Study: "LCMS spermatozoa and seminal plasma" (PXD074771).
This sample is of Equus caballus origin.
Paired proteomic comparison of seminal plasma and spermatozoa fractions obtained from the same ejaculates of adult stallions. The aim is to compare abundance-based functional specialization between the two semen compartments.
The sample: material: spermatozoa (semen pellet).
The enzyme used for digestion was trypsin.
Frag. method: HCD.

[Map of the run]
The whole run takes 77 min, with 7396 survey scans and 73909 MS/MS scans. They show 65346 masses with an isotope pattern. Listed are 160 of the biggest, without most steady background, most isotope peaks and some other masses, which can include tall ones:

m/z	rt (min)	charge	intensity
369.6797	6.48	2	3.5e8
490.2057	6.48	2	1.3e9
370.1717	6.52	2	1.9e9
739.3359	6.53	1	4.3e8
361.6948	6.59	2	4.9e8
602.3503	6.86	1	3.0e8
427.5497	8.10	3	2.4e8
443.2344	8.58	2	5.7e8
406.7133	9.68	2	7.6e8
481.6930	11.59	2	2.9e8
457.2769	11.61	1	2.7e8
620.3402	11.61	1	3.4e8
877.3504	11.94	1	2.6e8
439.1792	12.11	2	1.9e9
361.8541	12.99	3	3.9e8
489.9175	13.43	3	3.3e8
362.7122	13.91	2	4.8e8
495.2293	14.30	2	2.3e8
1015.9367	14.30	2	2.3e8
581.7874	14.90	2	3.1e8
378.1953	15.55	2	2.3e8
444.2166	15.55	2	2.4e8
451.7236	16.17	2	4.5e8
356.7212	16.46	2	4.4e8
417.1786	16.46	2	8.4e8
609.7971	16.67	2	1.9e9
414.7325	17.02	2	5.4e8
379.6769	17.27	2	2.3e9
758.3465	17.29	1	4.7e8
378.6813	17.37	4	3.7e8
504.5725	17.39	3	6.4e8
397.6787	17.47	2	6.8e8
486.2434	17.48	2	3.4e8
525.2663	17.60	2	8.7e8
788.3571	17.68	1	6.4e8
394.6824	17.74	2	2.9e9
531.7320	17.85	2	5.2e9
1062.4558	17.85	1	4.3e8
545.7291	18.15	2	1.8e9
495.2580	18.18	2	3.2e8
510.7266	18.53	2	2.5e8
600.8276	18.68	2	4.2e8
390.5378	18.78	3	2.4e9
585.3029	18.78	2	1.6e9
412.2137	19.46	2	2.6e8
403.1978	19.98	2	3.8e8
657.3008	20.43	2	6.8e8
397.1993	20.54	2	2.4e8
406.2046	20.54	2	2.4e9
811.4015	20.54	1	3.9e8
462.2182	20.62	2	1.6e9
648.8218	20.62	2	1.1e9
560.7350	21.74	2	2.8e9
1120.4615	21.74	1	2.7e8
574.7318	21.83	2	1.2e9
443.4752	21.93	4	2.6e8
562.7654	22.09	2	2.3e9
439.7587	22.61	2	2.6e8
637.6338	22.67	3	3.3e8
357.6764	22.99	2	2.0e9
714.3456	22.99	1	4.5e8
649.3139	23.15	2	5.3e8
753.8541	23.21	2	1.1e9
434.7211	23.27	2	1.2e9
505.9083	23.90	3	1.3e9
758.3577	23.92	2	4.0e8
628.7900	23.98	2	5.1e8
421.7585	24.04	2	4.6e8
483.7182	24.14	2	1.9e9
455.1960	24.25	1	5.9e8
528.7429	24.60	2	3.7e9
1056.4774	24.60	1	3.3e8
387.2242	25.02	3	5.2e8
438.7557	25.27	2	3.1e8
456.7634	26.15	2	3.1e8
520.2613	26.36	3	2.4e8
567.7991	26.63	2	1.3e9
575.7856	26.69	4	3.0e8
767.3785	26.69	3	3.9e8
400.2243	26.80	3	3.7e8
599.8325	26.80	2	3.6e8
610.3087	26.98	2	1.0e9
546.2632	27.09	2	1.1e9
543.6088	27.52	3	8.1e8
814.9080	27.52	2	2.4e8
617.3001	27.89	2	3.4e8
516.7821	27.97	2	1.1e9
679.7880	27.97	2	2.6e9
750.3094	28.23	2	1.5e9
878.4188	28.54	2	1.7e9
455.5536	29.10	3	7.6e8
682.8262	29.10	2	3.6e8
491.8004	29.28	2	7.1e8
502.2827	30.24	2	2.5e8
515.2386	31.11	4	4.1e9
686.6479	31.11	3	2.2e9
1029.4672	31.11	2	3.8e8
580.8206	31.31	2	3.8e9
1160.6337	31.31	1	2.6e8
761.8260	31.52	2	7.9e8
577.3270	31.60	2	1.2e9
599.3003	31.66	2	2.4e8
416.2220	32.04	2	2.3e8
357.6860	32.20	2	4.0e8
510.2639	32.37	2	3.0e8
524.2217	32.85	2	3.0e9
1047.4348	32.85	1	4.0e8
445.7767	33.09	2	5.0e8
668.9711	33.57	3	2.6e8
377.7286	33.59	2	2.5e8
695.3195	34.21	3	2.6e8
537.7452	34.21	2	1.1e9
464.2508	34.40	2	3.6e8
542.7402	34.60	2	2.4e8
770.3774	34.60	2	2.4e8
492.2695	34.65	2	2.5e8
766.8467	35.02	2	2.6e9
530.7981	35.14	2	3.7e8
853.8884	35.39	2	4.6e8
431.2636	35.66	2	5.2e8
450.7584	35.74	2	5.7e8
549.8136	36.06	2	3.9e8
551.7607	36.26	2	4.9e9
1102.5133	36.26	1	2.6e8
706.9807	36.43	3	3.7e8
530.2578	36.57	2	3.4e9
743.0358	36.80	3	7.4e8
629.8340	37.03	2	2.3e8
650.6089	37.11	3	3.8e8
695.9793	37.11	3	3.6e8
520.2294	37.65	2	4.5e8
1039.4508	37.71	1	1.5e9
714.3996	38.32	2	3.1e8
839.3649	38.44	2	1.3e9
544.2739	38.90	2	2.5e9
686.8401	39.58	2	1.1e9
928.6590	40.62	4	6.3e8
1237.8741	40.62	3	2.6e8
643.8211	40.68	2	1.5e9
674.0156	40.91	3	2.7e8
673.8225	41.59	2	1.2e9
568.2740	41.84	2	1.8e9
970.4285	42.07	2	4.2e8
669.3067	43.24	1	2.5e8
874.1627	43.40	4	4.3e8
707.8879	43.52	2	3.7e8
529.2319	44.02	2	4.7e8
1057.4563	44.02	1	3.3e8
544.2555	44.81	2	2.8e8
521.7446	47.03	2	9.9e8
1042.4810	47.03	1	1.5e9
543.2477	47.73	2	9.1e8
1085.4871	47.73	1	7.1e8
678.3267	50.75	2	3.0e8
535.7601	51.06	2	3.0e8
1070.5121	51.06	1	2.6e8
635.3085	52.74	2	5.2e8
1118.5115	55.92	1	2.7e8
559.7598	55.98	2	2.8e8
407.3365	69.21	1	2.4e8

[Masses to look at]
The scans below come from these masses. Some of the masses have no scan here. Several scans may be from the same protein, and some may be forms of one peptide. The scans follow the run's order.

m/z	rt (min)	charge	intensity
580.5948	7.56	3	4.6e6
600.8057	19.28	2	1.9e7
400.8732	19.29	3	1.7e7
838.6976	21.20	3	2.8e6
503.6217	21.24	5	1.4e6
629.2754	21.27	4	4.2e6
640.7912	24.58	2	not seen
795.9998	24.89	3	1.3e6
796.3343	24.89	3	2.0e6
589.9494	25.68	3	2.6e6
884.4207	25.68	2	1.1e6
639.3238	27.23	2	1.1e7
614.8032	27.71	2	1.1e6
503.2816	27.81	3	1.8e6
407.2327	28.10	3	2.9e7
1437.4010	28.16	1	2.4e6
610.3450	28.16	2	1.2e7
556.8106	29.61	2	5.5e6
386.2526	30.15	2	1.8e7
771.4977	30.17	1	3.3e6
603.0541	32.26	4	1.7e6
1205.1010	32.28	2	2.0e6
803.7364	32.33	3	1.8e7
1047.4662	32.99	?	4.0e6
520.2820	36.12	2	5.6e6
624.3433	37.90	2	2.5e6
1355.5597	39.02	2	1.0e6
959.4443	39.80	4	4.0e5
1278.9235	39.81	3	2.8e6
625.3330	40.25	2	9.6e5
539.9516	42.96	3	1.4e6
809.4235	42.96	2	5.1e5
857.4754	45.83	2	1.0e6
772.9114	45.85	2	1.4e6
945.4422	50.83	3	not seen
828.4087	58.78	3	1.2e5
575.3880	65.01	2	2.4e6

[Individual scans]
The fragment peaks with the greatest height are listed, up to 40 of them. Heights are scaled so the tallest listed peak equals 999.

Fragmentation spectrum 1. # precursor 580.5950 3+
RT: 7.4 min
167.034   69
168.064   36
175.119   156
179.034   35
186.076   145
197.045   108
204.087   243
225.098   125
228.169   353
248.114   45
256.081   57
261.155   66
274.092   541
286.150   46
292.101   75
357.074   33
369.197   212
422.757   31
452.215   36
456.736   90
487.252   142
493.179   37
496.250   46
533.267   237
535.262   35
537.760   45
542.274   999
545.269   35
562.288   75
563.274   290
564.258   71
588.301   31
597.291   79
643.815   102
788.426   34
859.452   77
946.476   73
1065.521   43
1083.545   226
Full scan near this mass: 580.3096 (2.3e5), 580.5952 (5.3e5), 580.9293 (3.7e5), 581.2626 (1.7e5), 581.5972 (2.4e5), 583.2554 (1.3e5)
Possible sequences: unknown

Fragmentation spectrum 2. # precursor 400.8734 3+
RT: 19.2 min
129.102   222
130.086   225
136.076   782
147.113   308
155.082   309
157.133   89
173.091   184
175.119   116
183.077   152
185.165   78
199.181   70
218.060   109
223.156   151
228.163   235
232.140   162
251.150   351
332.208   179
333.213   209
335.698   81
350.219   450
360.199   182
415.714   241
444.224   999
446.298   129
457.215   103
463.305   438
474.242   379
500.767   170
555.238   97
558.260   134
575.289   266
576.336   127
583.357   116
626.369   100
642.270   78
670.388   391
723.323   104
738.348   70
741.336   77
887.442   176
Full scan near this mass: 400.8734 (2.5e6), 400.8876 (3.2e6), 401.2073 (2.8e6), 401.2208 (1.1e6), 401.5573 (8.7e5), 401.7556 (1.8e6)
Possible sequences:
#1 EALGC[+57.0215]SHLSVK | 99%
Source protein: Cysteine rich secretory protein 1 (CRISP1, A0A9R1SSQ2)
Annotated peaks:
- y1-H2O, 129.10
- y1-NH3, 130.09
- y1, 147.11
- a2, 173.09
- b2-H2O, 183.08
- y3, 333.21
- y6²⁺, 335.70
- y7²⁺, 415.71
- y8²⁺, 444.22
- y4, 446.30
- y9²⁺, 500.77
- y5, 583.36
- y6, 670.39
- y8, 887.44
Likely co-fragmented peptide: HLVIYTNQGR, charge 3, m/z 400.89; its peaks: y1 175.12, y2 232.14, b2 251.15, b3 350.22, y3 360.20, b4 463.31, y4 474.24, y5 575.29, b5 626.37

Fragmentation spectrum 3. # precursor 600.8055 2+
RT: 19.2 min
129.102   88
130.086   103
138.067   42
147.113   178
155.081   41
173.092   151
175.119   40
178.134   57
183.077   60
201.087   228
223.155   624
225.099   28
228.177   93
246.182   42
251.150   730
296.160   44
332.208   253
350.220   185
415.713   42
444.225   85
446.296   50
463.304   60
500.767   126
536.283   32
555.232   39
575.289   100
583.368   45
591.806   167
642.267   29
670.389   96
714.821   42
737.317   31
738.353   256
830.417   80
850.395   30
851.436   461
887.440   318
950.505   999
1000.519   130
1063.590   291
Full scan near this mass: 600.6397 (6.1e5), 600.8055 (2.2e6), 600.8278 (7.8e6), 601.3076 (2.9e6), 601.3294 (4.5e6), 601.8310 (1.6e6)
Same neutral mass as scan 2, in a different charge state and at about the same time. Shared peaks include scan 2's y1, y4, y6, y7²⁺, y8, y8²⁺ and y9²⁺.
Possible sequences:
#1 EALGC[+57.0215]SHLSVK | 99%
Source protein: Cysteine rich secretory protein 1 (CRISP1, A0A9R1SSQ2)
Annotated peaks:
- y1-H2O, 129.10
- y1-NH3, 130.09
- y1, 147.11
- a2, 173.09
- b2-H2O, 183.08
- b2, 201.09
- y2, 246.18
- b3-H2O, 296.16
- y7²⁺, 415.71
- y8²⁺, 444.23
- y4, 446.30
- y9²⁺, 500.77
- y10²⁺, 536.28
- precursor-H2O²⁺, 591.81
- y6, 670.39
- y7, 830.42
- b8-H2O, 850.40
- y8, 887.44
- y9, 1000.52
Likely co-fragmented peptide: HLVIYTNQGR, charge 2, m/z 600.83; its peaks: y1 175.12, b2 251.15, b3 350.22, b4 463.30, y5 575.29, y6 738.35, y7 851.44, y8 950.51, y9 1063.59

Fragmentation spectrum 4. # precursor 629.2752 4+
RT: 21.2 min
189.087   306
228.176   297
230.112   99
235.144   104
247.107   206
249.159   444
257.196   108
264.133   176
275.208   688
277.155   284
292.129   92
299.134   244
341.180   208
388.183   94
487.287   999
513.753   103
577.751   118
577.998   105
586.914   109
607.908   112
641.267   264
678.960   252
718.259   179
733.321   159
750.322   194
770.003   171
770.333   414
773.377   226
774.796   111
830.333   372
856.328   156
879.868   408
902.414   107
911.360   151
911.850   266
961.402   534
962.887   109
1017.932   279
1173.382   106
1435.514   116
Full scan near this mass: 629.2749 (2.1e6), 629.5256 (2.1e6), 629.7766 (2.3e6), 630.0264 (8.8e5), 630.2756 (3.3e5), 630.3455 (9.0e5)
Possible sequences:
#1 STQYLYVC[+57.0215]HYC[+57.0215]HEGNDPDKK | 99%
Source protein: Cysteine rich secretory protein 1 (CRISP1, A0A9R1SSQ2)
Annotated peaks:
- b2, 189.09
- int. TQ, 230.11
- y4-H2O²⁺, 235.14
- int. YL-CO, 249.16
- y2-H2O, 257.20
- int. QY-CO, 264.13
- y2, 275.21
- int. YL, 277.16
- int. QY, 292.13
- b3-H2O, 299.13
- int. PDK, 341.18
- y4, 487.29
- y14³⁺, 586.91
- y15³⁺, 641.27
- y16³⁺, 678.96
- y17³⁺, 733.32
- y12²⁺, 750.32
- y7, 773.38
- y13²⁺, 830.33
- y14²⁺, 879.87
- y8, 902.41
- y15²⁺, 961.40
- y16²⁺, 1017.93

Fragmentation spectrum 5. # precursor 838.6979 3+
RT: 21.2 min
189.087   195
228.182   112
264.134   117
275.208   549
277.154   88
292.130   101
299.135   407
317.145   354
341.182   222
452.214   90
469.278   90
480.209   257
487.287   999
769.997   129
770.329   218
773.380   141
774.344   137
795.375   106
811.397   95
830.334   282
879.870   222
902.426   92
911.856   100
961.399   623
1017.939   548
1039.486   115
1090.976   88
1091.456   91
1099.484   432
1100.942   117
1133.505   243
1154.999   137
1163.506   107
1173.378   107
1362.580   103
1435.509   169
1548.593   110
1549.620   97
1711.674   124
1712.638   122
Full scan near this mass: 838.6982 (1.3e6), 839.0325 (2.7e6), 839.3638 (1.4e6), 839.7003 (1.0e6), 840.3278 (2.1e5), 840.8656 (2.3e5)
The same neutral mass as scan 4, at another charge and at about the same time. Shared peaks include that scan's y2, y4, y7, y8, y13²⁺, y14²⁺, y15²⁺ and y16²⁺.
Possible sequences:
#1 STQYLYVC[+57.0215]HYC[+57.0215]HEGNDPDKK | 99%
Source protein: Cysteine rich secretory protein 1 (CRISP1, A0A9R1SSQ2)
Annotated peaks:
- b2, 189.09
- int. QY-CO, 264.13
- y2, 275.21
- int. YL, 277.15
- int. QY, 292.13
- b3-H2O, 299.14
- b3, 317.15
- int. PDK, 341.18
- a4, 452.21
- y4-H2O, 469.28
- b4, 480.21
- y4, 487.29
- y7, 773.38
- y13²⁺, 830.33
- y14²⁺, 879.87
- y8, 902.43
- y15²⁺, 961.40
- y16²⁺, 1017.94
- y9, 1039.49
- y17²⁺, 1099.48
- y18-NH3²⁺, 1155.00
- y18²⁺, 1163.51
- y11, 1362.58

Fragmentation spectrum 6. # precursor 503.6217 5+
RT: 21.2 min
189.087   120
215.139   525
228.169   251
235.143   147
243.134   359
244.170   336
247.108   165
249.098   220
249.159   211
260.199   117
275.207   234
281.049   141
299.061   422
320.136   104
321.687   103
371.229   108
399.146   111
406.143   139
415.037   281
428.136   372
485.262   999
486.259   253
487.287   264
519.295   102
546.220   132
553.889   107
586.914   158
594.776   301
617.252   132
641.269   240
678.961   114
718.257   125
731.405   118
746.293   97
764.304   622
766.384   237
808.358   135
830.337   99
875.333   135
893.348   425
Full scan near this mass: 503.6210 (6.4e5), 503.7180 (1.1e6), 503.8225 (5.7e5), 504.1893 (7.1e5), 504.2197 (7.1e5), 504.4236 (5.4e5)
Same neutral mass as scan 5, at another charge and at about the same time. Recurring here: scan 5's b2, y2, y4 and y13²⁺.
Possible sequences:
#1 STQYLYVC[+57.0215]HYC[+57.0215]HEGNDPDKK | 90%
Source protein: Cysteine rich secretory protein 1 (CRISP1, A0A9R1SSQ2)
Annotated peaks:
- b2, 189.09
- y4-H2O²⁺, 235.14
- y2, 275.21
- y4, 487.29
- y13³⁺, 553.89
- y14³⁺, 586.91
- y15³⁺, 641.27
- y16³⁺, 678.96
- y13²⁺, 830.34

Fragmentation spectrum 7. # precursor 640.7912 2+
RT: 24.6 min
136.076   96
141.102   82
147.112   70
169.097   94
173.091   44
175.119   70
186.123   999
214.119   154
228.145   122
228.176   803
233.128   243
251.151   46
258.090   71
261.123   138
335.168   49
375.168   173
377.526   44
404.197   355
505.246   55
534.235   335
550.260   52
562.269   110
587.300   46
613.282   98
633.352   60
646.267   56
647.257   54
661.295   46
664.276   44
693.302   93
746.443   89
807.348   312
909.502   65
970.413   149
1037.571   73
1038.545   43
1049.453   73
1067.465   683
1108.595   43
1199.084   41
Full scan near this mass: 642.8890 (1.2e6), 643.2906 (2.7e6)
Possible sequences:
#1 NVPYNMGTPC[+57.0215]K | 99%
Source protein: Cysteine rich secretory protein 1 (CRISP1, A0A9R1SSQ2)
Annotated peaks:
- imm. Y, 136.08
- y1, 147.11
- a2, 186.12
- b2, 214.12
- int. PY-CO, 233.13
- int. PC[+57.0215], 258.09
- int. PY, 261.12
- int. PYN, 375.17
- y3, 404.20
- y4, 505.25
- y9²⁺, 534.24
- y5, 562.27
- int. PYNMGT, 664.28
- y6, 693.30
- y7, 807.35
- y8, 970.41
- y9-H2O, 1049.45
- y9, 1067.47
Likely co-fragmented peptide: ATAGAYIASQTVK, charge 2, m/z 640.84; its peaks: b2 173.09, y6 633.35, y7 746.44, y8 909.50, y11 1108.60

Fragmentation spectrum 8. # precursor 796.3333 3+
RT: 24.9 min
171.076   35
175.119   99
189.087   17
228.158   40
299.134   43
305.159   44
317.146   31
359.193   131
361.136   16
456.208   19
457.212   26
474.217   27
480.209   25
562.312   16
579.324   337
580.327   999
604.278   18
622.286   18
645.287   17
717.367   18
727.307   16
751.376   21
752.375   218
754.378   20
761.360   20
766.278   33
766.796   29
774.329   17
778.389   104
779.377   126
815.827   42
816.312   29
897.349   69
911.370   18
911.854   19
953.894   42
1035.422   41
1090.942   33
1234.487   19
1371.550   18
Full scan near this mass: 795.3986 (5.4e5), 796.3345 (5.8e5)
Possible sequences:
#1 STQYLYVC[+57.0215]HYC[+57.0215]HEGNDPDK picked at isotope +1 | 99%
Source protein: Cysteine rich secretory protein 1 (CRISP1, A0A9R1SSQ2)
Annotated peaks:
- b2-H2O, 171.08
- b2, 189.09
- b3-H2O, 299.13
- b3, 317.15
- y3, 359.19
- y4-H2O, 456.21
- y4, 474.22
- b4, 480.21
- y6, 645.29
- y12²⁺, 766.28
- y7, 774.33
- y13²⁺, 815.83
- y14²⁺, 897.35
- y8, 911.37
- y15²⁺, 953.89
- y16²⁺, 1035.42
- y17-NH3²⁺, 1090.94
- y10, 1234.49
- y11, 1371.55

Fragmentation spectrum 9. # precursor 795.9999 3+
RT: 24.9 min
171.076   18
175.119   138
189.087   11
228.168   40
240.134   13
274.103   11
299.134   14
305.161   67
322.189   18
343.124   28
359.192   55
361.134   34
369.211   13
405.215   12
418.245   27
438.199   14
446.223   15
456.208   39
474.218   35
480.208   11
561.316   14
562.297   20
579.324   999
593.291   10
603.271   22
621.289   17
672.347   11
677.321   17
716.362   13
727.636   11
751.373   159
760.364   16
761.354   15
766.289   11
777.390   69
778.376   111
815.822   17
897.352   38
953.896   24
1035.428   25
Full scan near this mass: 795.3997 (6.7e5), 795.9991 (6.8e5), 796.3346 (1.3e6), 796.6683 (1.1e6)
Relative to scan 4, this peptide measures about 128.09 Da lighter. Recurring here: that scan's b2. Shifted by that mass, divided by the ion's charge: scan 4's y4 to 359.19 (y3 here), y13²⁺ to 766.29 (y12²⁺ here), y14²⁺ to 815.82 (y13²⁺ here), y15²⁺ to 897.35 (y14²⁺ here), y16²⁺ to 953.90 (y15²⁺ here).
Possible sequences:
#1 STQYLYVC[+57.0215]HYC[+57.0215]HEGNDPDK | 90%
Source protein: Cysteine rich secretory protein 1 (CRISP1, A0A9R1SSQ2)
Annotated peaks:
- b2-H2O, 171.08
- b2, 189.09
- b3-H2O, 299.13
- y3, 359.19
- y4-H2O, 456.21
- y4, 474.22
- b4, 480.21
- b5, 593.29
- y12²⁺, 766.29
- y13²⁺, 815.82
- y14²⁺, 897.35
- y15²⁺, 953.90
- y16²⁺, 1035.43

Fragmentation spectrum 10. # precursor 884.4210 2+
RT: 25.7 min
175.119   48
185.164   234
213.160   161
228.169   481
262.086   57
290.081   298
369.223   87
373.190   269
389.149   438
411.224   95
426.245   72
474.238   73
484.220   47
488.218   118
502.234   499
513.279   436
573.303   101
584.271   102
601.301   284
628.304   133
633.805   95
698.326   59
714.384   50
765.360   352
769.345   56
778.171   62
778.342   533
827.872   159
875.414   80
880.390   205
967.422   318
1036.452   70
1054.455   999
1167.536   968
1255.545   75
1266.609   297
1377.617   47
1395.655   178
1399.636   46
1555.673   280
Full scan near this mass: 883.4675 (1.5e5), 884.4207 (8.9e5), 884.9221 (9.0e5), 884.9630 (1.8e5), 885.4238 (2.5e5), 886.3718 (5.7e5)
Possible sequences:
#1 IVC[+57.0215]EVLSSDHDSGPPR | 99%
Source protein: Rhophilin associated tail protein 1 (ROPN1, F6VE27)
Annotated peaks:
- y1, 175.12
- a2, 185.16
- b2, 213.16
- int. C[+57.0215]E-CO, 262.09
- int. C[+57.0215]E, 290.08
- y3, 369.22
- b3, 373.19
- int. VC[+57.0215]E, 389.15
- y4, 426.25
- a4, 474.24
- y9²⁺, 484.22
- int. VC[+57.0215]EV, 488.22
- b4, 502.23
- y5, 513.28
- a5, 573.30
- y11²⁺, 584.27
- b5, 601.30
- y6, 628.30
- y12²⁺, 633.81
- y13²⁺, 698.33
- b6, 714.38
- y7, 765.36
- y14-H2O²⁺, 769.35
- y14²⁺, 778.34
- y15²⁺, 827.87
- precursor-H2O²⁺, 875.41
- y8, 880.39
- y9, 967.42
- y10-H2O, 1036.45
- y10, 1054.46
- y11, 1167.54
- b11, 1255.55
- y12, 1266.61
- y13, 1395.66
- y14, 1555.67

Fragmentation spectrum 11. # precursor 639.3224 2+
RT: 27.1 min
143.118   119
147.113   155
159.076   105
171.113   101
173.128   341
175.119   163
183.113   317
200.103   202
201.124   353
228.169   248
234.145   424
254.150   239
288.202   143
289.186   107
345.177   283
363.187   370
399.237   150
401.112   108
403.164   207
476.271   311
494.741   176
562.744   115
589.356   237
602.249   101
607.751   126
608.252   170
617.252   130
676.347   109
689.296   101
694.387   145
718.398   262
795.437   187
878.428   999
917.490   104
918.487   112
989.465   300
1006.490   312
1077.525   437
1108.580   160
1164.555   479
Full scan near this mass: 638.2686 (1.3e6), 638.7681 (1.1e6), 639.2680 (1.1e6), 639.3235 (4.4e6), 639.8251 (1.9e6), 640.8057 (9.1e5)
Possible sequences:
#1 LSAQC[+57.0215]ELIESK | 99%
Source protein: Cysteine rich secretory protein 1 (CRISP1, A0A9R1SSQ2)
Annotated peaks:
- y1, 147.11
- int. SA, 159.08
- a2, 173.13
- b2-H2O, 183.11
- int. AQ, 200.10
- b2, 201.12
- y2, 234.15
- b3-H2O, 254.15
- y3-H2O, 345.18
- y3, 363.19
- int. C[+57.0215]EL, 403.16
- y4, 476.27
- y8-H2O²⁺, 494.74
- y5, 589.36
- b6, 689.30
- y6, 718.40
- y7, 878.43
- y8-NH3, 989.47
- y8, 1006.49
- y9, 1077.53
- y10, 1164.56

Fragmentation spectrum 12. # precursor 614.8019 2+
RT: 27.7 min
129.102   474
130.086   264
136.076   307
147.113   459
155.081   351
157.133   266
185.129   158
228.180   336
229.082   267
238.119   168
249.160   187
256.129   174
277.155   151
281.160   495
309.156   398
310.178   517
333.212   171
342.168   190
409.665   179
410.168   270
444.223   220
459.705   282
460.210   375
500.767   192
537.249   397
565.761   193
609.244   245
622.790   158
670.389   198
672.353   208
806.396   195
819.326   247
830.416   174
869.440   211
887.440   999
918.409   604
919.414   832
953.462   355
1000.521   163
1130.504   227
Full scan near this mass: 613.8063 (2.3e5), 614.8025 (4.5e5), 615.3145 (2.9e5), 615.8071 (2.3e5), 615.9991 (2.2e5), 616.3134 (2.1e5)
Against scan 2, the neutral mass is about 27.99 Da heavier. The peaks in common include scan 2's y1, y3, y6, y8, y8²⁺ and y9²⁺.
Possible sequences:
#1 [+27.9949]-EALGC[+57.0215]SHLSVK | 85%
Source protein: Cysteine rich secretory protein 1 (CRISP1, A0A9R1SSQ2)
Annotated peaks:
- y1-H2O, 129.10
- y1-NH3, 130.09
- y1, 147.11
- b2, 229.08
- y3, 333.21
- b3, 342.17
- y8²⁺, 444.22
- y9²⁺, 500.77
- y6, 670.39
- y7, 830.42
- y8-H2O, 869.44
- y8, 887.44
- y9, 1000.52

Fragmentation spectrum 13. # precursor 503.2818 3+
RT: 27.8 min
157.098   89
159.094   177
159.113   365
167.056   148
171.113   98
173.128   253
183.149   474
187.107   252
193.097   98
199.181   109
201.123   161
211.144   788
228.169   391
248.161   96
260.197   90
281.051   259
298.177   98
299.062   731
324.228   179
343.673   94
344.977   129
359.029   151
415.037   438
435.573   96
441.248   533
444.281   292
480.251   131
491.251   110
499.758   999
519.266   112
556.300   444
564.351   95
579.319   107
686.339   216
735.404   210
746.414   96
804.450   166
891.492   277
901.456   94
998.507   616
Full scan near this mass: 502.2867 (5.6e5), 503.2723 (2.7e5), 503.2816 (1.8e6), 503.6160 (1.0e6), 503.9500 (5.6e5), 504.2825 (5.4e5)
Possible sequences:
#1 VSPLLPANHVTMTK | 99%
Source protein: Isoleucine--tRNA ligase, mitochondrial (IARS2, A0A3Q2I7V9)
Annotated peaks:
- a2, 159.11
- b2, 187.11
- y2, 248.16
- int. SPL, 298.18
- int. PLL, 324.23
- y12³⁺, 441.25
- y4, 480.25
- y9²⁺, 499.76
- int. PANHV, 519.27
- y10²⁺, 556.30
- y5, 579.32
- y8, 901.46
- y9, 998.51

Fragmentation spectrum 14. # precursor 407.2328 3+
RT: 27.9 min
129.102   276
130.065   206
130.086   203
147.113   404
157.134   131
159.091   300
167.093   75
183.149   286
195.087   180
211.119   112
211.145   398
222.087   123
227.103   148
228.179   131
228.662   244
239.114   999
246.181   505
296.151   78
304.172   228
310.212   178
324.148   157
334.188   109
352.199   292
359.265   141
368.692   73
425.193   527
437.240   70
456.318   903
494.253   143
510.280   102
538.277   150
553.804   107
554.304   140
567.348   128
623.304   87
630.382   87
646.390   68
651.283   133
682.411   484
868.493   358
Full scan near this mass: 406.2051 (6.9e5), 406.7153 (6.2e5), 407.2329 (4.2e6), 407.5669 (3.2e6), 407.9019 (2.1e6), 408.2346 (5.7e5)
Possible sequences:
#1 ITHWPEPIVK | 99%
Source protein: Phosphatidylethanolamine binding protein 4 (PEBP4, A0A9L0T910)
Annotated peaks:
- y1-H2O, 129.10
- y1-NH3, 130.09
- y1, 147.11
- imm. W, 159.09
- int. PI-CO, 183.15
- int. TH-CO, 211.12
- int. PI, 211.15
- int. PE, 227.10
- y4²⁺, 228.66
- int. TH, 239.11
- y2, 246.18
- int. HW-CO, 296.15
- int. PIV, 310.21
- int. HW, 324.15
- b3-H2O, 334.19
- b3, 352.20
- y3, 359.27
- int. THW, 425.19
- int. PEPI, 437.24
- y4, 456.32
- a4, 510.28
- b4, 538.28
- y9²⁺, 553.80
- y9²⁺+i, 554.30
- y5-H2O, 567.35
- y6, 682.41
- y7, 868.49

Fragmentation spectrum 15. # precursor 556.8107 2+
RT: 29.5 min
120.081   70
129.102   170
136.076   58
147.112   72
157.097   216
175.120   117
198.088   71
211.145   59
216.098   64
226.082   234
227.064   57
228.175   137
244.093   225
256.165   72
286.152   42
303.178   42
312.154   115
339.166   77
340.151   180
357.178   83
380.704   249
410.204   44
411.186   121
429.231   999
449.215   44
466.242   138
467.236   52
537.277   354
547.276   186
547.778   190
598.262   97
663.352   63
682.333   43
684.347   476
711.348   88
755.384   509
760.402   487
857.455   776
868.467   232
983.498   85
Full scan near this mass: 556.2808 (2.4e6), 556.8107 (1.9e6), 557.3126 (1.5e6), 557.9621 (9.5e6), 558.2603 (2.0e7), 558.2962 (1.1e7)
Possible sequences:
#1 GVVPPASNMLK | 99%
Source protein: Cysteine rich secretory protein 1 (CRISP1, A0A9R1SSQ2)
Annotated peaks:
- a2, 129.10
- y1, 147.11
- b2, 157.10
- b3, 256.17
- y7²⁺, 380.70
- y8²⁺, 429.23
- int. PPASNM, 598.26
- y6, 663.35
- y7, 760.40
- y8, 857.46
Likely co-fragmented peptide: QDIAFAYQR, charge 2, m/z 556.28; its peaks: y1 175.12, b2 244.09, y2 303.18, b3 357.18, y3 466.24, y4 537.28, y5 684.35, y6 755.38, y7 868.47, y8 983.50

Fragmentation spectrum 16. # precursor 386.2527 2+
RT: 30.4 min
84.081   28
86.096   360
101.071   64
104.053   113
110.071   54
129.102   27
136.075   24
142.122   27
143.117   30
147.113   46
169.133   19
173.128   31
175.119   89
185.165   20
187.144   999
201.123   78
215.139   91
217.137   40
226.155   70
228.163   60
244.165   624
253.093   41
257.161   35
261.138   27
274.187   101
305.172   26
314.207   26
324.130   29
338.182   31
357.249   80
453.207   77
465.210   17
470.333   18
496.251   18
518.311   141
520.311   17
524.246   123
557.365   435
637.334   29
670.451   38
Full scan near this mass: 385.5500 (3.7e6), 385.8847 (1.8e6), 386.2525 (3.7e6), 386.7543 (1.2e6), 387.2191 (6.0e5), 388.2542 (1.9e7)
Possible sequences:
#1 TISLLPK | 99%
Source protein: Phosphatidylethanolamine binding protein 4 (PEBP4, A0A9L0T910)
Annotated peaks:
- imm. K-NH3, 84.08
- imm. L/I, 86.10
- y1-H2O, 129.10
- y1, 147.11
- a2, 187.14
- b2, 215.14
- y2-H2O, 226.16
- y2, 244.17
- int. ISL, 314.21
- y3, 357.25
- y4, 470.33
- y5, 557.37
- y6, 670.45
Likely co-fragmented peptide: SLHDAIMIVR, charge 3, m/z 385.55; its peaks: y1 175.12, b2 201.12, y2 274.19, b3 338.18, b4 453.21, y4 518.31, b5 524.25, b6 637.33

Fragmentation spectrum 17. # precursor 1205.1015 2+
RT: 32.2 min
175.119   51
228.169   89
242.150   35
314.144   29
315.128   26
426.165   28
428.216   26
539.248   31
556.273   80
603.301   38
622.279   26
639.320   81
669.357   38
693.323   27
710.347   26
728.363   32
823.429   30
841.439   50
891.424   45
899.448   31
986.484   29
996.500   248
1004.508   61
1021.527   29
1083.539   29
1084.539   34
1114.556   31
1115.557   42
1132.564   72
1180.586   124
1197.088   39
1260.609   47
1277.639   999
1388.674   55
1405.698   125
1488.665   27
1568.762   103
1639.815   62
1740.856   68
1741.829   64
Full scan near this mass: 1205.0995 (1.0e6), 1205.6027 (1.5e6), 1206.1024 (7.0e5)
Possible sequences:
#1 IQGQELTAYQPPSPPAQSGFHR | 99%
Source protein: Phosphatidylethanolamine binding protein 4 (PEBP4, A0A9L0T910)
Annotated peaks:
- y1, 175.12
- b2, 242.15
- int. QGQ, 314.14
- int. GQE, 315.13
- int. GQEL, 428.22
- b5-NH3, 539.25
- b5, 556.27
- y5, 603.30
- y12²⁺, 639.32
- b6, 669.36
- b8-H2O, 823.43
- b8, 841.44
- y8, 899.45
- y9, 996.50
- b9, 1004.51
- y10, 1083.54
- y20²⁺, 1084.54
- b10-H2O, 1114.56
- b10-H2O+i, 1115.56
- b10, 1132.56
- y11, 1180.59
- y12-NH3, 1260.61
- y12, 1277.64
- y13-NH3, 1388.67
- y13, 1405.70
- y14, 1568.76
- y16, 1740.86

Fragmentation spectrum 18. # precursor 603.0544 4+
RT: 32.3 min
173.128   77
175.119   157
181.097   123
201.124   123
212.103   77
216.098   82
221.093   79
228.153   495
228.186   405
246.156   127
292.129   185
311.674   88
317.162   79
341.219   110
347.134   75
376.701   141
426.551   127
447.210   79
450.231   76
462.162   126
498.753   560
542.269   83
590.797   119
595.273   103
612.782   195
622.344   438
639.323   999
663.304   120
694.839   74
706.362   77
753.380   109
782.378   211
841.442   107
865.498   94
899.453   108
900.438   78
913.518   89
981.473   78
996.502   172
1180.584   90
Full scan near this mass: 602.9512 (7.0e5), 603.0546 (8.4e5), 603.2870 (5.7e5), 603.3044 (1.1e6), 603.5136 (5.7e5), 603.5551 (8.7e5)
The same neutral mass as scan 17, in a different charge state and at about the same time. Recurring here: that scan's b8, y1, y8, y9, y11 and y12²⁺.
Possible sequences:
#1 IQGQELTAYQPPSPPAQSGFHR | 90%
Source protein: Phosphatidylethanolamine binding protein 4 (PEBP4, A0A9L0T910)
Annotated peaks:
- y1, 175.12
- int. QS, 216.10
- int. YQ, 292.13
- y12³⁺, 426.55
- y8²⁺, 450.23
- y9²⁺, 498.75
- y10²⁺, 542.27
- y11²⁺, 590.80
- y12²⁺, 639.32
- y13-NH3²⁺, 694.84
- b7-NH3, 753.38
- b8, 841.44
- y8, 899.45
- y9, 996.50
- y11, 1180.58

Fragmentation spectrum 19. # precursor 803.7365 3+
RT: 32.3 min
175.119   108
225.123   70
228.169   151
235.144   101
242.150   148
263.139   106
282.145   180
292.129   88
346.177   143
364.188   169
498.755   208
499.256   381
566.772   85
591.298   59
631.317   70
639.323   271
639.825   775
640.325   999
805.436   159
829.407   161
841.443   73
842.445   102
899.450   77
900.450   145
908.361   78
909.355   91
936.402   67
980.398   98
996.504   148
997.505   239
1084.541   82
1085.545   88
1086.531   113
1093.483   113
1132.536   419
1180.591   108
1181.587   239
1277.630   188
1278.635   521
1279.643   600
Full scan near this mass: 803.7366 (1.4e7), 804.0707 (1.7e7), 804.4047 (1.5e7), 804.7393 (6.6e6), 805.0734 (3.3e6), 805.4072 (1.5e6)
Same neutral mass as scan 17, at another charge and at about the same time. Shared peaks include scan 17's b8, y1, y8, y9, y11, y12, y12²⁺ and y20²⁺.
Possible sequences:
#1 IQGQELTAYQPPSPPAQSGFHR | 90%
Source protein: Phosphatidylethanolamine binding protein 4 (PEBP4, A0A9L0T910)
Annotated peaks:
- y1, 175.12
- b2-NH3, 225.12
- b2, 242.15
- b3-NH3, 282.15
- int. SGF, 292.13
- y9²⁺, 498.76
- y12²⁺, 639.32
- b8, 841.44
- y8, 899.45
- y9, 996.50
- y20²⁺, 1084.54
- y11, 1180.59
- y12, 1277.63

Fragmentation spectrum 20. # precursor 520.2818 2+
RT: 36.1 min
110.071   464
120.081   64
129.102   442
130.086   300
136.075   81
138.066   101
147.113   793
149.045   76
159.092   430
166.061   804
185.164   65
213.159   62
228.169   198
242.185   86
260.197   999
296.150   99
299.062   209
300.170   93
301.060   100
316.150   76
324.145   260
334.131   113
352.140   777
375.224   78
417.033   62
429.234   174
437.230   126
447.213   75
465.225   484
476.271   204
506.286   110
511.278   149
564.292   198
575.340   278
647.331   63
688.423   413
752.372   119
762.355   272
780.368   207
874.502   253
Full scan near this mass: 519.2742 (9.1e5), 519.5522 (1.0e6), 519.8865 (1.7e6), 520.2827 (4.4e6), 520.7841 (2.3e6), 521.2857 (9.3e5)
Possible sequences:
#1 [+27.9949]-HWLVTDIK | 90%
Source protein: Phosphatidylethanolamine binding protein 4 (PEBP4, A0A9L0T910)
Annotated peaks:
- imm. H, 110.07
- y1-H2O, 129.10
- y1-NH3, 130.09
- a1, 138.07
- y1, 147.11
- imm. W, 159.09
- b1, 166.06
- int. LV-CO, 185.16
- int. LV, 213.16
- y2-H2O, 242.19
- y2, 260.20
- int. WL, 300.17
- int. VTD, 316.15
- a2, 324.15
- b2-H2O, 334.13
- b2, 352.14
- y3, 375.22
- int. LVTD, 429.23
- a3, 437.23
- b3-H2O, 447.21
- b3, 465.23
- y4, 476.27
- precursor-H2O²⁺, 511.28
- b4, 564.29
- y5, 575.34
- b5-H2O, 647.33
- y6, 688.42
- a6, 752.37
- b6-H2O, 762.36
- b6, 780.37
- y7, 874.50

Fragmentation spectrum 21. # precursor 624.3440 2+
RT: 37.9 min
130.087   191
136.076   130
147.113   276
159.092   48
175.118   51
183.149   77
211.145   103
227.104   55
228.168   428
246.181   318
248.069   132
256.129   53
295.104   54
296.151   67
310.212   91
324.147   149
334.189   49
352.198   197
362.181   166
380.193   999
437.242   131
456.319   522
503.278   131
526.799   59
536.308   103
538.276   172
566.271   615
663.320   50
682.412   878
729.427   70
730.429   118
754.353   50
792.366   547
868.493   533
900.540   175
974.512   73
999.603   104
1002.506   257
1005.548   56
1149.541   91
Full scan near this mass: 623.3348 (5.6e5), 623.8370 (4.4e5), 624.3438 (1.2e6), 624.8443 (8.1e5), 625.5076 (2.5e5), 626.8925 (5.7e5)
Relative to scan 14, the neutral mass is about 28.00 Da heavier. Recurring here: that scan's y1, y2, y4, y6 and y7. Moved by the same mass: that scan's b3 to 380.19, b4 to 566.27.
Possible sequences:
#1 [+27.9949]-ITHWPEPIVK | 85%
Source protein: Phosphatidylethanolamine binding protein 4 (PEBP4, A0A9L0T910)
Annotated peaks:
- y1-NH3, 130.09
- y1, 147.11
- imm. W, 159.09
- int. PI-CO, 183.15
- int. PI, 211.15
- int. PE, 227.10
- y2-H2O, 228.17
- y2, 246.18
- int. HW-CO, 296.15
- int. PIV, 310.21
- int. HW, 324.15
- a3, 352.20
- b3-H2O, 362.18
- b3, 380.19
- int. PEPI, 437.24
- y4, 456.32
- y8²⁺, 503.28
- int. PEPIV, 536.31
- a4, 538.28
- b4, 566.27
- b5, 663.32
- y6, 682.41
- b6, 792.37
- y7, 868.49
- a8, 974.51
- b8, 1002.51
- y8, 1005.55

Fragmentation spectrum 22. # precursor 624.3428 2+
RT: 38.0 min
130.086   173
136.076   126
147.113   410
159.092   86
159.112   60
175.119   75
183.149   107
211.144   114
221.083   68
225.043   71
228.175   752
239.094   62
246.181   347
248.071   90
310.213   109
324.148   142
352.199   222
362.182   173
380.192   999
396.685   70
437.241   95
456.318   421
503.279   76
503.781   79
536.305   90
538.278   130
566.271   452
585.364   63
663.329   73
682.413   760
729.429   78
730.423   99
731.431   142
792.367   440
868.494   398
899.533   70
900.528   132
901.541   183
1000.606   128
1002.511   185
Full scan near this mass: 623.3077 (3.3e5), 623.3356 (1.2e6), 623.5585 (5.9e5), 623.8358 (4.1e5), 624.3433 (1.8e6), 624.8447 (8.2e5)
The same precursor as scan 21 and at about the same time. Recurring here: that scan's b6, b8, y1, y2, y4, y6, y7 and y8²⁺.
Possible sequences:
#1 [+27.9949]-ITHWPEPIVK | 85%
#2 IT[+27.9949]HWPEPIVK | 5%
The fragments leave the site open.
Source protein: Phosphatidylethanolamine binding protein 4 (PEBP4, A0A9L0T910)
Annotated peaks under the best match:
- y1-NH3, 130.09
- y1, 147.11
- imm. W, 159.09
- int. PI-CO, 183.15
- int. PI, 211.14
- y2, 246.18
- int. PIV, 310.21
- int. HW, 324.15
- a3, 352.20
- b3-H2O, 362.18
- b3, 380.19
- b6²⁺, 396.69
- int. PEPI, 437.24
- y4, 456.32
- y8²⁺, 503.28
- y8²⁺+i, 503.78
- int. PEPIV, 536.31
- a4, 538.28
- b4, 566.27
- y5, 585.36
- b5, 663.33
- y6, 682.41
- b6, 792.37
- y7, 868.49
- b8, 1002.51

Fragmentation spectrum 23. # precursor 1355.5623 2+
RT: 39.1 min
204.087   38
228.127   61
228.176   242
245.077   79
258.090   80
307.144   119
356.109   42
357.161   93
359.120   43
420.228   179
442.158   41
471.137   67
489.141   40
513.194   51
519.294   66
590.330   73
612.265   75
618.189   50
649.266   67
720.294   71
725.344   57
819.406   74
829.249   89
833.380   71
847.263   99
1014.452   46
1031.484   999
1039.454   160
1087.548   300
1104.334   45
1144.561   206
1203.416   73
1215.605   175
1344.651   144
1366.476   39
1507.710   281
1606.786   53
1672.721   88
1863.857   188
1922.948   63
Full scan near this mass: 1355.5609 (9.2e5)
Possible sequences:
#1 EDEDENDPC[+57.0215]VYEALPDNDAVLC[+57.0215]K | 99%
Source protein: Phosphatidylethanolamine binding protein 4 (PEBP4, A0A9L0T910)
Annotated peaks:
- b2, 245.08
- int. PC[+57.0215], 258.09
- y2, 307.14
- b3-H2O, 356.11
- int. PC[+57.0215]V, 357.16
- int. DEN, 359.12
- y3, 420.23
- int. PDND, 442.16
- b4-H2O, 471.14
- b4, 489.14
- int. PDNDA, 513.19
- y4, 519.29
- y5, 590.33
- int. PDNDAV, 612.27
- b5, 618.19
- int. PC[+57.0215]VYE, 649.27
- y7, 819.41
- b7-H2O, 829.25
- b7, 847.26
- y9-NH3, 1014.45
- y9, 1031.48
- b9, 1104.33
- y10, 1144.56
- b10, 1203.42
- y11, 1215.61
- y12, 1344.65
- b11, 1366.48
- y13, 1507.71
- y14, 1606.79
- y16, 1863.86

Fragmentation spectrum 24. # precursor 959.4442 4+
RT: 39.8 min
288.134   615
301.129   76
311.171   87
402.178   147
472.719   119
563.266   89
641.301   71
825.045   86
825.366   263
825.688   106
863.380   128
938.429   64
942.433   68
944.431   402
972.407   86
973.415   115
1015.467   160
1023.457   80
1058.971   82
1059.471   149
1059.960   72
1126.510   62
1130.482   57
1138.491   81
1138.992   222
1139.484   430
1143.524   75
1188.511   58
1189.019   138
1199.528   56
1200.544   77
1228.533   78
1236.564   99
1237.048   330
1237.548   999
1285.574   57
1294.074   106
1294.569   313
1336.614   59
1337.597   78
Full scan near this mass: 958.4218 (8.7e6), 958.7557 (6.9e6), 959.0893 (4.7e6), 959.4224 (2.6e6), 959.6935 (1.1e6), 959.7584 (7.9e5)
Possible sequences:
#1 FHLNEPEASTQFMTQNYQDSPILQAPDQGSSEPK | 60%
Source protein: Phosphatidylethanolamine binding protein 4 (PEBP4, A0A9L0T910), if the peptide is right
Annotated peaks:
- y9²⁺, 472.72
- y11-H2O²⁺, 563.27
- b5, 641.30
- b8, 938.43
- y9, 944.43
- y10, 1015.47
- b10, 1126.51
- y11, 1143.52
- b11-H2O, 1236.56
- b11-NH3, 1237.55
- b23-H2O²⁺, 1337.60

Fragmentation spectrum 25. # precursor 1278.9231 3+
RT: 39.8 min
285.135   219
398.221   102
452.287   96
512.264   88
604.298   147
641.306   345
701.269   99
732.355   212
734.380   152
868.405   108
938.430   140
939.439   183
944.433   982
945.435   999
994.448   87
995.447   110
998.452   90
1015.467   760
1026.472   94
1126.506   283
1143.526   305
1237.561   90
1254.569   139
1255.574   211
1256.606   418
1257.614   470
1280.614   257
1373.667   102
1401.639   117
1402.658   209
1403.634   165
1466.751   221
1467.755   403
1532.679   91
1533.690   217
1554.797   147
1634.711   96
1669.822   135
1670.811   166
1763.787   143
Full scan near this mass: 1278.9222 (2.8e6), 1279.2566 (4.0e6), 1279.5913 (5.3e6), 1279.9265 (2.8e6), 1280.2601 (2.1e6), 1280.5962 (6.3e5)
Possible sequences:
#1 FHLNEPEASTQFMTQNYQDSPILQAPDQGSSEPK | 90%
Source protein: Phosphatidylethanolamine binding protein 4 (PEBP4, A0A9L0T910)
Annotated peaks:
- b2, 285.14
- b3, 398.22
- int. PILQ, 452.29
- b4, 512.26
- y6, 604.30
- b5, 641.31
- y7, 732.36
- b8, 938.43
- y9, 944.43
- y9+i, 945.44
- y10-NH3, 998.45
- y10, 1015.47
- b10, 1126.51
- y11, 1143.53
- b11-NH3, 1237.56
- b11, 1254.57
- b11+i, 1255.57
- y12, 1256.61
- y12+i, 1257.61
- b12, 1401.64
- y14, 1466.75
- b13, 1532.68

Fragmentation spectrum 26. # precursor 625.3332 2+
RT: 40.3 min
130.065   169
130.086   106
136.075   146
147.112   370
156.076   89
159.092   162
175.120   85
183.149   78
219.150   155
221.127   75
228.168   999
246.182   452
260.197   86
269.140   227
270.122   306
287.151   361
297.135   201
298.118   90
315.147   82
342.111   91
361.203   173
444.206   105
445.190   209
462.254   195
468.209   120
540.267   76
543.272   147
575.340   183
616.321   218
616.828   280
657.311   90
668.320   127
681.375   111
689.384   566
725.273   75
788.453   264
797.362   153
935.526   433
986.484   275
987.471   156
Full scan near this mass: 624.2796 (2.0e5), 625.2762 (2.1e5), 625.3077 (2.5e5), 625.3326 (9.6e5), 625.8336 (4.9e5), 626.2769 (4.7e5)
Possible sequences:
#1 QWFVNLTDVK | 99%
Source protein: Isoleucine--tRNA ligase, mitochondrial (IARS2, A0A3Q2I7V9)
Annotated peaks:
- y1-NH3, 130.09
- y1, 147.11
- imm. W, 159.09
- y2, 246.18
- a2, 287.15
- b2-H2O, 297.14
- b2-NH3, 298.12
- b2, 315.15
- y3, 361.20
- b3-H2O, 444.21
- b3-NH3, 445.19
- y4, 462.25
- b4-H2O, 543.27
- y5, 575.34
- precursor-H2O²⁺, 616.32
- precursor-NH3²⁺, 616.83
- b5-H2O, 657.31
- y6, 689.38
- y7, 788.45
- y8, 935.53
- b8-H2O, 986.48
- b8-NH3, 987.47

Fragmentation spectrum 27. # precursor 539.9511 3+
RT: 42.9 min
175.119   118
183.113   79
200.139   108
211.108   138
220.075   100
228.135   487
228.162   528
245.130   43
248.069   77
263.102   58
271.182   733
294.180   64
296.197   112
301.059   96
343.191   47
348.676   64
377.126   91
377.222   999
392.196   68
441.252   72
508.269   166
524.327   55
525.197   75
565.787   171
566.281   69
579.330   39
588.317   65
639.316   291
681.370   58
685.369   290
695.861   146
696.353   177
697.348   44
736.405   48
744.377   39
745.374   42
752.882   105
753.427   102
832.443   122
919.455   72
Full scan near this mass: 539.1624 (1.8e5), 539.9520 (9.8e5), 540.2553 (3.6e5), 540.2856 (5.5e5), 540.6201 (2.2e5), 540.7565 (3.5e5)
Possible sequences:
#1 LNIFDFDPDPLRR | 99%
Source protein: Solute carrier family 5 member 12 (SLC5A12, F7AKS1)
Annotated peaks:
- y1, 175.12
- a2, 200.14
- b2-NH3, 211.11
- b2, 228.14
- int. FD, 263.10
- y4²⁺, 271.18
- y6²⁺, 377.22
- y8²⁺, 508.27
- y4-NH3, 524.33
- int. FDFD, 525.20
- y9²⁺, 565.79
- y10²⁺, 639.32
- y11²⁺, 695.86
- y6-NH3, 736.41
- y12²⁺, 752.88
Likely co-fragmented peptide: C[+57.0215]SFPFFFK, charge 2, m/z 540.26; its peaks: b2 248.07, y2 294.18, y3 441.25, y4 588.32, y5 685.37, y6 832.44

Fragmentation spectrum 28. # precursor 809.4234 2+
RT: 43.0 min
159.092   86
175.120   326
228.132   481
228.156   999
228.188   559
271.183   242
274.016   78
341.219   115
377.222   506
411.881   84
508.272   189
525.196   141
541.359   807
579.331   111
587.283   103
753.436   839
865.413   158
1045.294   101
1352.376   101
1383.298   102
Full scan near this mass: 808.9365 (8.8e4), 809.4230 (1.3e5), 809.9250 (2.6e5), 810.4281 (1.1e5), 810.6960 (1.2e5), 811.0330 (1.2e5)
The same neutral mass as scan 27, at another charge and at about the same time. Recurring here: scan 27's b2, y1, y6²⁺ and y8²⁺.
Possible sequences:
#1 LNIFDFDPDPLRR | 99%
Source protein: Solute carrier family 5 member 12 (SLC5A12, F7AKS1)
Annotated peaks:
- y1, 175.12
- b2, 228.13
- b3, 341.22
- y6²⁺, 377.22
- y8²⁺, 508.27
- int. FDFD, 525.20
- y4, 541.36
- y6, 753.44
- b7, 865.41

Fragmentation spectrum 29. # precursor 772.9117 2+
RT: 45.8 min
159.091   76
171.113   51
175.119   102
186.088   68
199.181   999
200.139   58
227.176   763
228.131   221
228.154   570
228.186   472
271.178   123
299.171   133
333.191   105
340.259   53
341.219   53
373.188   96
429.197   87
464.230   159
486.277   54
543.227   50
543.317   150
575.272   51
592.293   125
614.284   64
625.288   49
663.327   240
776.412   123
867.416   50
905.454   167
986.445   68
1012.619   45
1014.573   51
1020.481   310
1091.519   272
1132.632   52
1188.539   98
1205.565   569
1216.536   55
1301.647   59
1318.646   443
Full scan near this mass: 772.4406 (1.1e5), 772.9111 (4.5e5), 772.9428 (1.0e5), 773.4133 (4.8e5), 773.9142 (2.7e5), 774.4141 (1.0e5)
Possible sequences:
#1 LIINADELAQMWK | 99%
Source protein: Rhophilin associated tail protein 1 (ROPN1, F6VE27)
Annotated peaks:
- imm. W, 159.09
- int. NA, 186.09
- a2, 199.18
- b2, 227.18
- int. INA, 299.17
- y2, 333.19
- b3, 340.26
- int. IIN, 341.22
- int. ADEL, 429.20
- y3, 464.23
- y4, 592.29
- y5, 663.33
- y6, 776.41
- y7, 905.45
- y8, 1020.48
- y9, 1091.52
- y10-NH3, 1188.54
- y10, 1205.57
- y11, 1318.65

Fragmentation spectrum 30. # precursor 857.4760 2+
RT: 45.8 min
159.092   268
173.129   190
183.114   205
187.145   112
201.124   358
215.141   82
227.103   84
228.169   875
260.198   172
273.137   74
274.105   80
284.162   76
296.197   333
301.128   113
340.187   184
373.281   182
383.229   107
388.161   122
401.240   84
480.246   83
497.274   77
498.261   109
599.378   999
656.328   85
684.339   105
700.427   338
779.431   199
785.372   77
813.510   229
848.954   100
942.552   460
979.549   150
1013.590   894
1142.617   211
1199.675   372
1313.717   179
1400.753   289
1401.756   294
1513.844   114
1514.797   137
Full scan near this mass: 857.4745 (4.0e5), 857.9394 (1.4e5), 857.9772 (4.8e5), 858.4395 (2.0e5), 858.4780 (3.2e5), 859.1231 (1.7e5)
Possible sequences:
#1 VTLSNWAELTPELLK | 99%
Source protein: Rhophilin associated tail protein 1 (ROPN1, F6VE27)
Annotated peaks:
- imm. W, 159.09
- a2, 173.13
- b2-H2O, 183.11
- int. TL-CO, 187.15
- b2, 201.12
- int. TL, 215.14
- int. PE, 227.10
- y2, 260.20
- int. NW-CO, 273.14
- b3-H2O, 296.20
- int. NW, 301.13
- int. PEL, 340.19
- y3, 373.28
- b4-H2O, 383.23
- int. SNW, 388.16
- b4, 401.24
- b5-H2O, 497.27
- b5-NH3, 498.26
- y5, 599.38
- b6-NH3, 684.34
- y6, 700.43
- y7, 813.51
- y8, 942.55
- y9, 1013.59
- y10, 1199.68
- y11, 1313.72
- y12, 1400.75
- y12+i, 1401.76
- y13, 1513.84

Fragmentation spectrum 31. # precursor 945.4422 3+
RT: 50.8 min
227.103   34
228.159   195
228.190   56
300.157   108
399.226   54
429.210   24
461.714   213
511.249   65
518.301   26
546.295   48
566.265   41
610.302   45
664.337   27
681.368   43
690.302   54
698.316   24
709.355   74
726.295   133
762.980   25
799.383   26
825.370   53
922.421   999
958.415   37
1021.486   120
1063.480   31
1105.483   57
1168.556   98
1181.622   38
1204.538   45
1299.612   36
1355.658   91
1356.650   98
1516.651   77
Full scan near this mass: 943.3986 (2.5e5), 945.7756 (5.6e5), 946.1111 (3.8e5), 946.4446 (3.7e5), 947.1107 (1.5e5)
Possible sequences:
#1 GLEVFYPELGNVGC[+57.0215]MFVPVC[+57.0215]NNYR | 99%
Source protein: Phosphatidylethanolamine binding protein 4 (PEBP4, A0A9L0T910)
Annotated peaks:
- int. PE, 227.10
- b3, 300.16
- b4, 399.23
- y7²⁺, 461.71
- y8²⁺, 511.25
- a5, 518.30
- b5, 546.30
- y4, 566.27
- b6, 709.36
- y5, 726.30
- y6, 825.37
- y7, 922.42
- y8, 1021.49
- y18²⁺, 1063.48
- y9, 1168.56
- y10, 1299.61
- y12, 1516.65

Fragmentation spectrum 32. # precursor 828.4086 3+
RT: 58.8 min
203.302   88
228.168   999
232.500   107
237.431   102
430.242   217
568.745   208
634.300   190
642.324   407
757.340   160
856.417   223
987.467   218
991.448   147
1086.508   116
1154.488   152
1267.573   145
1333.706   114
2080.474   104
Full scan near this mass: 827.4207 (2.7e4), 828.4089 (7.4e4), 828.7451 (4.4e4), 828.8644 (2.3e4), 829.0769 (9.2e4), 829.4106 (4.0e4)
Possible sequences:
#1 FPWAM[+15.9949]EGATYILVMVDPDAPSR picked at isotope +1 | 50%
#2 FPWAMEGATYILVM[+15.9949]VDPDAPSR picked at isotope +1 | 20%
#3 FPW[+15.9949]AMEGATYILVMVDPDAPSR picked at isotope +1 | 15%
The fragments leave the site open.
Source protein: Phosphatidylethanolamine binding protein 4 (PEBP4, A0A9L0T910)
Annotated peaks under the best match:
- y4, 430.24
- y6, 642.32
- y7, 757.34
- y8, 856.42
- y9, 987.47
- y10, 1086.51

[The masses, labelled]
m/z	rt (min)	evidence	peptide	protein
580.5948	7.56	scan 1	unknown	-
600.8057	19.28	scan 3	EALGC[+57.0215]SHLSVK	CRISP1
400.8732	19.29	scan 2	EALGC[+57.0215]SHLSVK	CRISP1
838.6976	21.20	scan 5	STQYLYVC[+57.0215]HYC[+57.0215]HEGNDPDKK	CRISP1
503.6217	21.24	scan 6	STQYLYVC[+57.0215]HYC[+57.0215]HEGNDPDKK	CRISP1
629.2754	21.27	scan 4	STQYLYVC[+57.0215]HYC[+57.0215]HEGNDPDKK	CRISP1
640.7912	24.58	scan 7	NVPYNMGTPC[+57.0215]K	CRISP1
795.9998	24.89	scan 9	STQYLYVC[+57.0215]HYC[+57.0215]HEGNDPDK	CRISP1
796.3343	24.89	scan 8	STQYLYVC[+57.0215]HYC[+57.0215]HEGNDPDK picked at isotope +1	CRISP1
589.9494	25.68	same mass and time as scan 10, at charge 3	IVC[+57.0215]EVLSSDHDSGPPR	ROPN1
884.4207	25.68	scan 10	IVC[+57.0215]EVLSSDHDSGPPR	ROPN1
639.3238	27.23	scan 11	LSAQC[+57.0215]ELIESK	CRISP1
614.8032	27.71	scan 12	[+27.9949]-EALGC[+57.0215]SHLSVK	CRISP1
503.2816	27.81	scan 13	VSPLLPANHVTMTK	IARS2
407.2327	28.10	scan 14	ITHWPEPIVK	PEBP4
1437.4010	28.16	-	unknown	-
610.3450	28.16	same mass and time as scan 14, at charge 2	ITHWPEPIVK	PEBP4
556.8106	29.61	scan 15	GVVPPASNMLK	CRISP1
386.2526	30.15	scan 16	TISLLPK	PEBP4
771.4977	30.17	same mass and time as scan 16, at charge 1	TISLLPK	PEBP4
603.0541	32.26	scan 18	IQGQELTAYQPPSPPAQSGFHR	PEBP4
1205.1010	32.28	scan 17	IQGQELTAYQPPSPPAQSGFHR	PEBP4
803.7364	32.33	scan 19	IQGQELTAYQPPSPPAQSGFHR	PEBP4
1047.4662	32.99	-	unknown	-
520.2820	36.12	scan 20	[+27.9949]-HWLVTDIK	PEBP4
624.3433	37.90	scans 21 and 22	[+27.9949]-ITHWPEPIVK	PEBP4
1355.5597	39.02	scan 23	EDEDENDPC[+57.0215]VYEALPDNDAVLC[+57.0215]K	PEBP4
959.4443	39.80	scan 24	FHLNEPEASTQFMTQNYQDSPILQAPDQGSSEPK (uncertain)	PEBP4, if the peptide is right
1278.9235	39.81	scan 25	FHLNEPEASTQFMTQNYQDSPILQAPDQGSSEPK	PEBP4
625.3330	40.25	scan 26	QWFVNLTDVK	IARS2
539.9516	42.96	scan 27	LNIFDFDPDPLRR	SLC5A12
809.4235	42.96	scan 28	LNIFDFDPDPLRR	SLC5A12
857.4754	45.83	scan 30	VTLSNWAELTPELLK	ROPN1
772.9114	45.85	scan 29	LIINADELAQMWK	ROPN1
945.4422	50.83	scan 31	GLEVFYPELGNVGC[+57.0215]MFVPVC[+57.0215]NNYR	PEBP4
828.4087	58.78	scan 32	FPWAM[+15.9949]EGATYILVMVDPDAPSR picked at isotope +1 (site uncertain)	PEBP4
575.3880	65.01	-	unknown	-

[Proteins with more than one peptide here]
- Scans 2, 3, 4, 5, 6, 7, 8, 9, 11, 12 and 15: 6 peptides of Cysteine rich secretory protein 1 (CRISP1, A0A9R1SSQ2). These scans cover residues 116-126, 140-150, 228-258 and 287-297 of its 311 residues.
- Scans 10, 29 and 30: 3 peptides of Rhophilin associated tail protein 1 (ROPN1, F6VE27). These scans cover residues 59-73, 83-95 and 140-155 of its 212 residues.
- Scans 13 and 26: 2 peptides of Isoleucine--tRNA ligase, mitochondrial (IARS2, A0A3Q2I7V9). These scans cover residues 373-386 and 480-489 of its 1012 residues.
- Scans 14, 16, 17, 18, 19, 20, 21, 22, 23, 25, 31 and 32: 8 peptides of Phosphatidylethanolamine binding protein 4 (PEBP4, A0A9L0T910). These scans cover residues 131-177, 180-211, 221-228, 237-258, 270-276 and 293-326 of its 332 residues. Scan 24 may belong here too.